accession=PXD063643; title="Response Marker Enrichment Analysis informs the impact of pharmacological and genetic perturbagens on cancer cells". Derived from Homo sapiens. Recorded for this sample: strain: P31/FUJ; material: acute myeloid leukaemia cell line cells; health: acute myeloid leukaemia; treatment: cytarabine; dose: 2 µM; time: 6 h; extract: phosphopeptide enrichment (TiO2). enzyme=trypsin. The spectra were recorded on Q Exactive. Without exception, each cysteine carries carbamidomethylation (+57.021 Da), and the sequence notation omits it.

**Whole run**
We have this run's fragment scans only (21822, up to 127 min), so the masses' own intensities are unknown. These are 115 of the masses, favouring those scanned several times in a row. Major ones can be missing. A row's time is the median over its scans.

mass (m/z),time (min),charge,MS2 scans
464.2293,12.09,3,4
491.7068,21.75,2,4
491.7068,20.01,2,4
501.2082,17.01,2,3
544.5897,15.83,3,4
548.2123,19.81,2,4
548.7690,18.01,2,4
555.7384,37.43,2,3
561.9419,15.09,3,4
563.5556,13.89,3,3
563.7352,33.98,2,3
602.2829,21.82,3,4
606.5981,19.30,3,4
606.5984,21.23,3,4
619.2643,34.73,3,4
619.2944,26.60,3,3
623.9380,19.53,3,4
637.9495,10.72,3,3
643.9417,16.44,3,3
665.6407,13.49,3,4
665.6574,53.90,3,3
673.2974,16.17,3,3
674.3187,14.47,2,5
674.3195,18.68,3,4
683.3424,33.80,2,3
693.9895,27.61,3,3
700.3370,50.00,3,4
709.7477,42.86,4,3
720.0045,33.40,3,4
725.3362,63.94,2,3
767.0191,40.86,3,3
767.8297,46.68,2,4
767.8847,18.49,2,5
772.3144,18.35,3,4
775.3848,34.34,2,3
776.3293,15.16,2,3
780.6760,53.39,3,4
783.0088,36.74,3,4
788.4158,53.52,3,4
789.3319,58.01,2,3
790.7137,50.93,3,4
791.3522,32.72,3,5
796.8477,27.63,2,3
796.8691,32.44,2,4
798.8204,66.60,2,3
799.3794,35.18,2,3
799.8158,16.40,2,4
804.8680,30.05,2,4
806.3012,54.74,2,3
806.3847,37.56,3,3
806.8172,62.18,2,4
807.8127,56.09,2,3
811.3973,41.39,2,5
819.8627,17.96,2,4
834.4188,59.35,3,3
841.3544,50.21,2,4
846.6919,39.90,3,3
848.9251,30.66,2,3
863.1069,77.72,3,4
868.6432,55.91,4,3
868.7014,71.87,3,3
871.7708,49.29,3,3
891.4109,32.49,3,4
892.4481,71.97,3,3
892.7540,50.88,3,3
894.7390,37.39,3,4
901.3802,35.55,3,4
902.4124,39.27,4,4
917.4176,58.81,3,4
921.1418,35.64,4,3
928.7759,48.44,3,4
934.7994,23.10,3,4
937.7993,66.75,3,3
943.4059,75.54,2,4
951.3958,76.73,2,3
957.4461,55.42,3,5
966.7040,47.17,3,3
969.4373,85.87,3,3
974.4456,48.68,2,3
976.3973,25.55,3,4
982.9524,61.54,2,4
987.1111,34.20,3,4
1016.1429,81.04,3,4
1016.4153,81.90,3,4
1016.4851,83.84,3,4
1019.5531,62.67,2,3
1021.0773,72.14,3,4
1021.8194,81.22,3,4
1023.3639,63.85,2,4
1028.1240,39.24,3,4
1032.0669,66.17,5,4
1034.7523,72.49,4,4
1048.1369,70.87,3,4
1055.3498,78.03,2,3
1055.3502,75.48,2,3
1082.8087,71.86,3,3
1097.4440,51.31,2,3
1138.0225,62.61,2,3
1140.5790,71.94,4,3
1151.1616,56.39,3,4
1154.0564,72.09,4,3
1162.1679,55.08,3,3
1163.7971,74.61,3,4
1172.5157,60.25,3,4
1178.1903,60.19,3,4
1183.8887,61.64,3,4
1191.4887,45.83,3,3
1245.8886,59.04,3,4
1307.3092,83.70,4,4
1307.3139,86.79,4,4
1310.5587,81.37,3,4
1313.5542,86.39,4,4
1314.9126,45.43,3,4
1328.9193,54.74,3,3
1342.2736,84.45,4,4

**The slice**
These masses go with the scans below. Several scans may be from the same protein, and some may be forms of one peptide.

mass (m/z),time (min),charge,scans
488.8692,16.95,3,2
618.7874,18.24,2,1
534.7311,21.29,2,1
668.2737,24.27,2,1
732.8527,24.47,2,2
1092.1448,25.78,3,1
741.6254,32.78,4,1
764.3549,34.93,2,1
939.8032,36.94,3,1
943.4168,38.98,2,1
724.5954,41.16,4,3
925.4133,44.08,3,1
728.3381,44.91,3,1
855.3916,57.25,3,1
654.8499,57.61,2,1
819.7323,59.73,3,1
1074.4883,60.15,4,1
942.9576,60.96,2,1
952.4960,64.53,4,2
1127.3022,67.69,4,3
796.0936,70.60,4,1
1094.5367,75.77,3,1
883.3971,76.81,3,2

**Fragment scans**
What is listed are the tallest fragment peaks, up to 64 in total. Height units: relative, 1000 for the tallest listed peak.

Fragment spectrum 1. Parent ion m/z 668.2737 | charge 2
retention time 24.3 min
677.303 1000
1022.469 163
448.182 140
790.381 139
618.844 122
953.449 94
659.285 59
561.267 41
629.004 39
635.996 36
Ion assignments: 677.303 y6, 1022.469 y9-H3PO4, 448.182 b4-H3PO4, 790.381 y7, 953.449 y8, 659.285 y6-H2O, 561.267 b5-H3PO4
Peptide call: SQS(ph)YIPTSGCR (prob. 80%); alternatively S(ph)QSYIPTSGCR (prob. 10%)
Protein: Pleckstrin homology domain-containing family A member 2 (PLEKHA2, Q9HB19)

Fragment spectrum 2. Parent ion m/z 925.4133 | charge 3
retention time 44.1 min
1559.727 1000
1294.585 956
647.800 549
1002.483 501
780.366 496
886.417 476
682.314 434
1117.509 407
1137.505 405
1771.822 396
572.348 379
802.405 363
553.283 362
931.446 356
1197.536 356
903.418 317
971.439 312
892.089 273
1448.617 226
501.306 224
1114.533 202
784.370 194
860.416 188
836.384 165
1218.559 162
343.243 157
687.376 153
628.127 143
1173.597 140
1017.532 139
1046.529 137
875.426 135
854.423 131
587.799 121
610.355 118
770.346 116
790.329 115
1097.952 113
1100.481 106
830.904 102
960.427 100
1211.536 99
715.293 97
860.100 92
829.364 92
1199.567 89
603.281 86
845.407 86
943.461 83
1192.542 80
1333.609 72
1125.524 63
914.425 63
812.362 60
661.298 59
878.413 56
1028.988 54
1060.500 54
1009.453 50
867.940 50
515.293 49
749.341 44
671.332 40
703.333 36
Ion assignments: none
Peptide call: none found

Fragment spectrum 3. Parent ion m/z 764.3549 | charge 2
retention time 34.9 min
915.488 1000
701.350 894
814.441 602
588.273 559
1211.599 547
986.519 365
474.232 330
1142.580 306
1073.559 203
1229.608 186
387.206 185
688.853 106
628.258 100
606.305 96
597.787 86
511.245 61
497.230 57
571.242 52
Ion assignments: 915.488 y8, 701.350 y6, 814.441 y7, 588.273 y5, 986.519 y9, 474.232 y4, 1142.580 y11-H3PO4, 1073.559 y10, 1229.608 y12-H3PO4, 571.242 y5-NH3
Peptide call: LSSS(ph)SATLLNSPDR (prob. 70%); alternatively LSS(ph)SSATLLNSPDR (prob. 20%); alternatively LS(ph)SSSATLLNSPDR (prob. 5%)
Protein: Ensconsin (MAP7, Q14244)

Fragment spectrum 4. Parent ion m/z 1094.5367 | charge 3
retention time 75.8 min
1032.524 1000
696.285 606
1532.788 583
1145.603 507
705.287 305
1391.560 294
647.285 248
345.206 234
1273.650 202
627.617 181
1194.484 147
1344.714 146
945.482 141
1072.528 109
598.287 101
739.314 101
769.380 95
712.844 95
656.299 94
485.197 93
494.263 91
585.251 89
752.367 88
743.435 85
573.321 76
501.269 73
Ion assignments: 1032.524 y10, 696.285 b13-H2O++, 1532.788 y15, 1145.603 y11, 705.287 b13++, 1391.560 b13-H2O, 1273.650 y12, 1194.484 b11, 1344.714 y13, 945.482 y9, 769.380 b15-H3PO4++, 712.844 b14-H3PO4++, 656.299 b13-H3PO4++, 743.435 y7, 573.321 y5
Peptide call: DRSGS(ph)GPTQDLNTILLTSAQLSSDVAVETPK picked at isotope +1 (prob. 35%); alternatively DRS(ph)GSGPTQDLNTILLTSAQLSSDVAVETPK picked at isotope +1 (prob. 35%); alternatively DRSGSGPT(ph)QDLNTILLTSAQLSSDVAVETPK picked at isotope +1 (prob. 20%)
Protein: BMP-2-inducible protein kinase (BMP2K, Q9NSY1)

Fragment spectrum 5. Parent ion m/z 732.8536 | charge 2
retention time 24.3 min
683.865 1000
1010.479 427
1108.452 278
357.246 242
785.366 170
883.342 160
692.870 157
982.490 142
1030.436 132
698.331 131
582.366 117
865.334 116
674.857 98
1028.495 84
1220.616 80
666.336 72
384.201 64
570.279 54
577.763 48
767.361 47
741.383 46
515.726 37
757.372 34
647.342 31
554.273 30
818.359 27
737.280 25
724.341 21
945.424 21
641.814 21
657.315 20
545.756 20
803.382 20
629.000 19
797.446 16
Ion assignments: 683.865 precursor-H3PO4++, 1010.479 b9-H3PO4, 1108.452 b9, 357.246 y3, 785.366 b7-H3PO4, 883.342 b7, 865.334 b7-H2O, 1220.616 b11-H3PO4, 384.201 b4-H3PO4, 570.279 b5-H3PO4, 554.273 b10-H3PO4++, 737.280 b6-H2O, 724.341 precursor-NH3++, 657.315 b6-H3PO4, 797.446 y7
Peptide call: TRGS(ph)WSQPQPLK (prob. 80%); alternatively T(ph)RGSWSQPQPLK (prob. 15%)
Protein: RAS protein activator like-3 (RASAL3, Q86YV0)

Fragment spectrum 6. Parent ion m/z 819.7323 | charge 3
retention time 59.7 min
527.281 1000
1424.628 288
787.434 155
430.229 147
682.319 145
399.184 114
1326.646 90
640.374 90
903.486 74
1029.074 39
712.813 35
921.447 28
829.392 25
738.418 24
Ion assignments: 527.281 y5, 1424.628 b12, 787.434 y7, 430.229 y4, 1326.646 b12-H3PO4, 640.374 y6, 712.813 b12++
Peptide call: GEILLEEEKS(ph)TDFVFIPPEGK (prob. 60%); alternatively GEILLEEEKST(ph)DFVFIPPEGK (prob. 30%)
Protein: Telomere-associated protein RIF1 (RIF1, Q5UIP0)

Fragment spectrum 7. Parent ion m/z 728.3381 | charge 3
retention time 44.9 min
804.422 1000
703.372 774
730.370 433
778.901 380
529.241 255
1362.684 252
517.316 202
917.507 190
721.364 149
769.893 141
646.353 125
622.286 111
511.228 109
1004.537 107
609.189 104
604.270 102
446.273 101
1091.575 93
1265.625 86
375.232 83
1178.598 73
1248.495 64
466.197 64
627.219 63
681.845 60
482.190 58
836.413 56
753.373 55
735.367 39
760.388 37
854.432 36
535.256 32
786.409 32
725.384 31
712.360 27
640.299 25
Ion assignments: 804.422 y8, 703.372 y7, 730.370 y15++, 778.901 y16++, 529.241 b6-H3PO4, 1362.684 y14, 517.316 y5, 917.507 y9, 721.364 y15-H2O++, 769.893 y16-H2O++, 646.353 y6, 1004.537 y10, 446.273 y4, 1091.575 y11, 1265.625 y13, 375.232 y3, 1178.598 y12, 1248.495 b13-H2O, 627.219 b6, 681.845 y14++, 786.409 y8-H2O
Peptide call: AGS(ph)PFSPPPSSSSLTGEAAISR (prob. 80%); alternatively AGSPFS(ph)PPPSSSSLTGEAAISR (prob. 20%)
Protein: PDZ and LIM domain protein 2 (PDLIM2, Q96JY6)

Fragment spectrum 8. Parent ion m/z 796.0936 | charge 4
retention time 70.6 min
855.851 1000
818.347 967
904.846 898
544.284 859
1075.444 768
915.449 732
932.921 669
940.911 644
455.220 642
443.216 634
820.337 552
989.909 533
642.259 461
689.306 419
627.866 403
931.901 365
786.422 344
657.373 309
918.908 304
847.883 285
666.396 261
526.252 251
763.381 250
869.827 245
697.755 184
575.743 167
Ion assignments: none
Peptide call: no peptide assigned

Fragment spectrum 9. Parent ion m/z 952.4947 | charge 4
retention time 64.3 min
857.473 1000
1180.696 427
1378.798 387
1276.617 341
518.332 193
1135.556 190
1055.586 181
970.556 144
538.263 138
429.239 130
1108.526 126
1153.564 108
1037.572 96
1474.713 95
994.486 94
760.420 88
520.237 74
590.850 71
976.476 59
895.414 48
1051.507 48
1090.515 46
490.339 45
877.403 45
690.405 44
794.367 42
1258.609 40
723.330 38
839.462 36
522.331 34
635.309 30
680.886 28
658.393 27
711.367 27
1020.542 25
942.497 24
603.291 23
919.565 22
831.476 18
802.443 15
Ion assignments: 857.473 y9, 1180.696 y12, 1378.798 y14, 518.332 int. PPPLL, 1135.556 b11-H2O, 1055.586 b11-H3PO4, 970.556 y10, 538.263 b6-H3PO4, 429.239 y9++, 1153.564 b11, 760.420 y8, 590.850 y12++, 839.462 y9-H2O, 522.331 int. PTPLL, 635.309 b7-H3PO4, 942.497 b10-H3PO4
Peptide call: AS(ph)PATQPPPLLPPSATGPDATVGGPAPTPLLPPSATASVK (prob. 55%); alternatively ASPAT(ph)QPPPLLPPSATGPDATVGGPAPTPLLPPSATASVK (prob. 35%)
Protein: KH domain-containing, RNA-binding, signal transduction-associated protein 1 (KHDRBS1, Q07666)

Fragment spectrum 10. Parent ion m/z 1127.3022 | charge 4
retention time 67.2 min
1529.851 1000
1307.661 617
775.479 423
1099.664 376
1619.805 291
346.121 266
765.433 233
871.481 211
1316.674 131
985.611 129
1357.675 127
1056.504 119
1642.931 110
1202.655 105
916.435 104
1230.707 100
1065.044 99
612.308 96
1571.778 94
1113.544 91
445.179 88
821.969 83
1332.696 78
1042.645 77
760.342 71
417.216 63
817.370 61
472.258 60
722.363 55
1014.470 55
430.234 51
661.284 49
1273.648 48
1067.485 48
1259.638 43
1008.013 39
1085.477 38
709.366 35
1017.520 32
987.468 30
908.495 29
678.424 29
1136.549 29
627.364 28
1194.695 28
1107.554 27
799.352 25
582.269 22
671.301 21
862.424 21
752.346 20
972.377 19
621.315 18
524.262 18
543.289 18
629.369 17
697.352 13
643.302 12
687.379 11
Ion assignments: none
Peptide call: unidentified

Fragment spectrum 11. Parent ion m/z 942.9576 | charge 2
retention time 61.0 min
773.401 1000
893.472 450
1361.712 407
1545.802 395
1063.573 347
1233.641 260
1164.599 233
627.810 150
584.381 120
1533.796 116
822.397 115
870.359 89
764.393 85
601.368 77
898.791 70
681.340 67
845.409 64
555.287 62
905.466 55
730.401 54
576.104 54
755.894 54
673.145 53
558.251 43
Ion assignments: 773.401 y15-H3PO4++, 893.472 y7, 1361.712 y13-H3PO4, 1545.802 y15-H3PO4, 1063.573 y9, 1233.641 y11-H3PO4, 822.397 y15++, 601.368 y5, 730.401 y6
Peptide call: AAVPSGAS(ph)TGIYEALELR (prob. 55%); alternatively AAVPSGAST(ph)GIYEALELR (prob. 35%)
Protein: Alpha-enolase (ENO1, P06733) (or a close relative)

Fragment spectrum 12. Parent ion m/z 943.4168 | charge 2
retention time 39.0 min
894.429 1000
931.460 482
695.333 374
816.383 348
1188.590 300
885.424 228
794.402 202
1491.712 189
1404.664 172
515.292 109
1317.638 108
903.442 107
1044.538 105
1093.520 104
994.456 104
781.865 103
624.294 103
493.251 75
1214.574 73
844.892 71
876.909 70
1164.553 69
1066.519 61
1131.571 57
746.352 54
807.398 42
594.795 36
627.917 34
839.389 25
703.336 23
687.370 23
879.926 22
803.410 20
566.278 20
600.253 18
Ion assignments: 894.429 precursor-H3PO4++, 931.460 y8, 695.333 y6, 816.383 y16-H3PO4++, 1188.590 y11, 794.402 y7, 1491.712 y14, 1404.664 y13, 1317.638 y12, 1044.538 y9, 1093.520 b12-H3PO4, 994.456 b11-H3PO4, 781.865 y15++, 624.294 y5, 493.251 y4, 844.892 y17-H3PO4++, 1164.553 b13-H3PO4, 1131.571 y10, 746.352 y14++, 594.795 y11++, 600.253 b7-H3PO4
Peptide call: VGS(ph)ASSEGSIHVAMGNFR (prob. 99%)
Protein: RAS protein activator like-3 (RASAL3, Q86YV0)

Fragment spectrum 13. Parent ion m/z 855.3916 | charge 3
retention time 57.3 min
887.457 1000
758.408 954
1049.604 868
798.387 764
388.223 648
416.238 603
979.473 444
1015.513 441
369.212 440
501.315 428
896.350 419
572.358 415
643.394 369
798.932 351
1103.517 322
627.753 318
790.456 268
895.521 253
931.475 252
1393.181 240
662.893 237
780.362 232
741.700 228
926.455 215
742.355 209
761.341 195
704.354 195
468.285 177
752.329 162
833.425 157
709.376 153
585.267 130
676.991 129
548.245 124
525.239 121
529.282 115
Ion assignments: 887.457 y9, 758.408 y8, 388.223 y4, 501.315 y5, 572.358 y6, 643.394 y7, 1103.517 y11, 761.341 y15-H3PO4++, 704.354 b7, 468.285 b5-H2O
Peptide call: LSAITM(ox)ALQYGS(ph)ESEEDAALAAAR (prob. 65%); alternatively LSAITM(ox)ALQYGSES(ph)EEDAALAAAR (prob. 15%); alternatively LSAITM(ox)ALQY(ph)GSESEEDAALAAAR (prob. 5%)
Protein: Protein polybromo-1 (PBRM1, Q86U86)

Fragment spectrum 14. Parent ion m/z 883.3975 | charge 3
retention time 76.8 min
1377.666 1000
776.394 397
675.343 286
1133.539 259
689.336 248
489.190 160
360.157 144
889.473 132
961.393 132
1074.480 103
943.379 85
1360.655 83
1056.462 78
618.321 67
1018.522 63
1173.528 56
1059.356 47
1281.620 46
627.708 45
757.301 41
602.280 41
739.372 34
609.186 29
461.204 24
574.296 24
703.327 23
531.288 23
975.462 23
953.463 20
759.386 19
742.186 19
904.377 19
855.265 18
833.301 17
Ion assignments: 1377.666 y12, 776.394 y7, 675.343 y6, 1133.539 y10, 689.336 y12++, 360.157 int. PFD, 889.473 y8, 961.393 b9-H3PO4, 1074.480 b10-H3PO4, 1360.655 y12-NH3, 618.321 y5, 1018.522 y9, 1173.528 b11-H3PO4, 1059.356 b9, 757.301 b7-H3PO4, 602.280 int. PFDEI, 703.327 int. PFDEIT, 531.288 y4, 742.186 b6, 904.377 b8-H3PO4, 855.265 b7
Peptide call: S(ph)ESNEDLFGLVPFDEITGSQQQK (prob. 55%); alternatively SES(ph)NEDLFGLVPFDEITGSQQQK (prob. 40%)
Protein: BMP-2-inducible protein kinase (BMP2K, Q9NSY1)

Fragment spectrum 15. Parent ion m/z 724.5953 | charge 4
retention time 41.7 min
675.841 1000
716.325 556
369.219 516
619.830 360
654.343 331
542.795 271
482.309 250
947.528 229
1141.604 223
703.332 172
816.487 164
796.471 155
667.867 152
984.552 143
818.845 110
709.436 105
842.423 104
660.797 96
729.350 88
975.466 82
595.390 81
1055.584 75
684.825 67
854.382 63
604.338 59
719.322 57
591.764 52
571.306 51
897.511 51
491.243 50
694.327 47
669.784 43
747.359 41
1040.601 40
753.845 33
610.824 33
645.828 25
Ion assignments: 369.219 y3, 482.309 y4, 796.471 y7, 984.552 y9, 818.845 b16-H2O++, 709.436 y6, 595.390 y5, 1055.584 y10, 897.511 y8
Peptide call: TVSS(ph)PPTS(ph)PRPGSAATVSASTSNIIPPR (prob. 20%); alternatively TVSS(ph)PPTSPRPGS(ph)AATVSASTSNIIPPR (prob. 5%); alternatively TVSS(ph)PPTSPRPGSAATVS(ph)ASTSNIIPPR (prob. 5%); alternatively T(ph)VSS(ph)PPTSPRPGSAATVSASTSNIIPPR (prob. 5%)
Protein: Signal recognition particle subunit SRP72 (SRP72, O76094), if the peptide is right

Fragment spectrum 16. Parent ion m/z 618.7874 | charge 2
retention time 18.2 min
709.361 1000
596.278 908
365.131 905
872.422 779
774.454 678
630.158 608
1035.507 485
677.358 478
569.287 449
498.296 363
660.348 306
Ion assignments: 709.361 y6, 596.278 y5, 872.422 y7, 774.454 y7-H3PO4, 1035.507 y8, 498.296 y5-H3PO4
Peptide call: NSYYIGKS(ph)PK (prob. 90%)
Protein: ATPase family AAA domain-containing protein 5 (ATAD5, Q96QE3)

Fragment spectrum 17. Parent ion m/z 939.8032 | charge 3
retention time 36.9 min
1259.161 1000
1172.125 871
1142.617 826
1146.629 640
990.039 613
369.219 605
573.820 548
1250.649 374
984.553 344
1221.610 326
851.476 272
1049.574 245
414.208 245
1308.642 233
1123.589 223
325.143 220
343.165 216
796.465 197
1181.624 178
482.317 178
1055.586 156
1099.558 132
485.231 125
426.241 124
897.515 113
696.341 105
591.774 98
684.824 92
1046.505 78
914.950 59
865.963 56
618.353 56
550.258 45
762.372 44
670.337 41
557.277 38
Ion assignments: 1259.161 y26-H3PO4++, 1172.125 y24-H3PO4++, 1142.617 y11, 990.039 y20++, 369.219 y3, 984.553 y9, 1123.589 y23-H3PO4++, 796.465 y7, 482.317 y4, 1055.586 y10, 897.515 y8, 670.337 b7
Peptide call: TVSSPPTS(ph)PRPGSAATVSASTSNIIPPR picked at isotope +2 (prob. 85%)
Protein: Signal recognition particle subunit SRP72 (SRP72, O76094)

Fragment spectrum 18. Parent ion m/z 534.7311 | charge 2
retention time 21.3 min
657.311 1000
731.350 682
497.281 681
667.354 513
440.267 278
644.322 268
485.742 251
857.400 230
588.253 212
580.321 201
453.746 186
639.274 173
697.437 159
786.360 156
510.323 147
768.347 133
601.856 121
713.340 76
Ion assignments: 731.350 y7, 497.281 y5, 667.354 y7-CH4SO, 440.267 y4, 644.322 y6, 485.742 precursor-H3PO4++, 580.321 y6-CH4SO, 713.340 y7-H2O
Peptide call: GS(ph)LSM(ox)GPAPR (prob. 90%)
Protein: RAS protein activator like-3 (RASAL3, Q86YV0)

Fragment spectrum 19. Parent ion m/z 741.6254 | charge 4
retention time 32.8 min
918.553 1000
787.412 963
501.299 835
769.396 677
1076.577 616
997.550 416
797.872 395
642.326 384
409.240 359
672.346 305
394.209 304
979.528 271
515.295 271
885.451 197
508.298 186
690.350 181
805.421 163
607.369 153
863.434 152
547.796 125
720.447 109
Ion assignments: 787.412 y7, 769.396 y7-H2O, 1076.577 y10-H2O, 997.550 y9, 672.346 y6-H2O, 394.209 y7++, 979.528 y9-H2O, 690.350 y6, 805.421 y15++, 547.796 y10++
Peptide call: VSKPS(ph)QLQAHTPASQQTPPLPPYASPR (prob. 15%); alternatively VSKPSQLQAHT(ph)PASQQTPPLPPYASPR (prob. 15%); alternatively VS(ph)KPSQLQAHTPASQQTPPLPPYASPR (prob. 10%); alternatively VSKPSQLQAHTPASQQT(ph)PPLPPYASPR (prob. 10%)
Protein: Paired amphipathic helix protein Sin3a (SIN3A, Q96ST3), if the peptide is right

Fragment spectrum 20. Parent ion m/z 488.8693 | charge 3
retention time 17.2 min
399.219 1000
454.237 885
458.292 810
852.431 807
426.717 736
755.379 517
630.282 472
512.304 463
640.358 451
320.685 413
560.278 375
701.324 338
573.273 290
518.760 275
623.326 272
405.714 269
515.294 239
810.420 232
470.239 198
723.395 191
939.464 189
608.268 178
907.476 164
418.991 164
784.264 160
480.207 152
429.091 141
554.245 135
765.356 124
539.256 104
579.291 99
Ion assignments: 852.431 y7, 426.717 y7++, 755.379 y6, 640.358 y5, 320.685 y5++, 560.278 y10-H3PO4++, 518.760 y9++, 623.326 y5-NH3, 470.239 y8++, 939.464 y8, 429.091 b3
Peptide call: SCT(ph)PSPDQISHR (prob. 90%); alternatively S(ph)CTPSPDQISHR (prob. 10%)
Protein: Zinc finger CCCH-type antiviral protein 1 (ZC3HAV1, Q7Z2W4)

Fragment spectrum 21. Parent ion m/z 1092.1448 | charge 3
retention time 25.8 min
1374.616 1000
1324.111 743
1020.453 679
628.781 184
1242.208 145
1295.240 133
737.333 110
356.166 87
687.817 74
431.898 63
Ion assignments: 1374.616 y15, 1324.111 y29++, 1020.453 y11, 737.333 y8, 687.817 y15++
Peptide call: AGSSASS(ph)PPSASSSPHPSAAVPAADPADSASGSSNK (prob. 25%); alternatively AGSS(ph)ASSPPSASSSPHPSAAVPAADPADSASGSSNK (prob. 10%); alternatively AGS(ph)SASSPPSASSSPHPSAAVPAADPADSASGSSNK (prob. 10%); alternatively AGSSAS(ph)SPPSASSSPHPSAAVPAADPADSASGSSNK (prob. 5%)
Protein: Terminal nucleotidyltransferase 4B (TENT4B, Q8NDF8), if the peptide is right

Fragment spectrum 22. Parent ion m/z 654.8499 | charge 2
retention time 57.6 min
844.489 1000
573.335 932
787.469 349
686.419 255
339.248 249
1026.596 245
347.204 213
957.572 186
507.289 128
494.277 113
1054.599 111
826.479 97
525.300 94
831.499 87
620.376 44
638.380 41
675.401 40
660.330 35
Ion assignments: 844.489 y8, 573.335 y5, 787.469 y7, 686.419 y6, 1026.596 y10-H3PO4, 957.572 y9, 826.479 y8-H2O, 525.300 b6-H3PO4, 638.380 b7-H3PO4
Peptide call: ALS(ph)LGTIPSLTR (prob. 99%)
Protein: Transmembrane protein 201 (TMEM201, Q5SNT2)

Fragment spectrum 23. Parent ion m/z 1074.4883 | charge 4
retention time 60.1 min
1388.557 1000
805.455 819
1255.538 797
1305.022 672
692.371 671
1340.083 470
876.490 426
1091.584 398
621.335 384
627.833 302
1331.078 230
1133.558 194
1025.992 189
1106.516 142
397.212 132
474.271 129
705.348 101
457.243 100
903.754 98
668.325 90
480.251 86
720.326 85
Ion assignments: 1388.557 b24++, 805.455 y7, 1255.538 b22-H3PO4++, 692.371 y6, 876.490 y8, 1091.584 y10, 621.335 y5, 474.271 y4, 705.348 b12++, 457.243 y4-NH3
Peptide call: KKAPEPEEEIEEVEES(ph)EDEGEDPALDSLSQAIAFQQAK (prob. 35%); alternatively KKAPEPEEEIEEVEESEDEGEDPALDS(ph)LSQAIAFQQAK (prob. 20%)
Protein: Zinc finger CCHC-type and RNA-binding motif-containing protein 1 (ZCRB1, Q8TBF4), if the peptide is right

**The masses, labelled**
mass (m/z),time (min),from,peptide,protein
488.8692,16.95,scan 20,SCT(ph)PSPDQISHR (site uncertain),ZC3HAV1
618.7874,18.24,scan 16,NSYYIGKS(ph)PK,ATAD5
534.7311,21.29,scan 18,GS(ph)LSM(ox)GPAPR,RASAL3
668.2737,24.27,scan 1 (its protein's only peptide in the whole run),SQS(ph)YIPTSGCR (site uncertain),PLEKHA2 (rests on one peptide)
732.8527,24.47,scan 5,TRGS(ph)WSQPQPLK (site uncertain),RASAL3
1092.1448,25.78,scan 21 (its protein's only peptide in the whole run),AGSSASS(ph)PPSASSSPHPSAAVPAADPADSASGSSNK (only a guess),"TENT4B, if the peptide is right (rests on one peptide)"
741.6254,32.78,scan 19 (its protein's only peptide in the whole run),VSKPS(ph)QLQAHTPASQQTPPLPPYASPR (only a guess),"SIN3A, if the peptide is right (rests on one peptide)"
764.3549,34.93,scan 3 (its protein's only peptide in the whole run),LSSS(ph)SATLLNSPDR (site uncertain),MAP7 (rests on one peptide)
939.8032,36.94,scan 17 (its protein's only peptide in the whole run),TVSSPPTS(ph)PRPGSAATVSASTSNIIPPR picked at isotope +2,SRP72 (rests on one peptide)
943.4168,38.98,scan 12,VGS(ph)ASSEGSIHVAMGNFR,RASAL3
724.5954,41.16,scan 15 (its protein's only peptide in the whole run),TVSS(ph)PPTS(ph)PRPGSAATVSASTSNIIPPR (only a guess),"SRP72, if the peptide is right (rests on one peptide)"
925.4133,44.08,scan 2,unknown,-
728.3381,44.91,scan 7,AGS(ph)PFSPPPSSSSLTGEAAISR (site uncertain),PDLIM2
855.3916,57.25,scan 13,LSAITM(ox)ALQYGS(ph)ESEEDAALAAAR (site uncertain),PBRM1
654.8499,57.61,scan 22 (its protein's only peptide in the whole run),ALS(ph)LGTIPSLTR,TMEM201 (rests on one peptide)
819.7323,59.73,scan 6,GEILLEEEKS(ph)TDFVFIPPEGK (site uncertain),RIF1
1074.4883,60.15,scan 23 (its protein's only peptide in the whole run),KKAPEPEEEIEEVEES(ph)EDEGEDPALDSLSQAIAFQQAK (only a guess),"ZCRB1, if the peptide is right (rests on one peptide)"
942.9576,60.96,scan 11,AAVPSGAS(ph)TGIYEALELR (site uncertain),ENO1 (or a close relative)
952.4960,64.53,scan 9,AS(ph)PATQPPPLLPPSATGPDATVGGPAPTPLLPPSATASVK (site uncertain),KHDRBS1
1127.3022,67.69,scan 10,unknown,-
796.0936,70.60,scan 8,unknown,-
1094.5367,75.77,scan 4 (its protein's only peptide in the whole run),DRSGS(ph)GPTQDLNTILLTSAQLSSDVAVETPK picked at isotope +1 (site uncertain),BMP2K (rests on one peptide)
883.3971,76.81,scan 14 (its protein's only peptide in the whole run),S(ph)ESNEDLFGLVPFDEITGSQQQK (site uncertain),BMP2K (rests on one peptide)

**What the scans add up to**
- Scans 4 and 14: 2 peptides of BMP-2-inducible protein kinase (BMP2K, Q9NSY1). These scans cover residues 822-852 and 947-969 of its 1161 residues.
- Scans 5, 12 and 18: 3 peptides of RAS protein activator like-3 (RASAL3, Q86YV0). These scans cover residues 162-179, 840-849 and 991-1002 of its 1011 residues.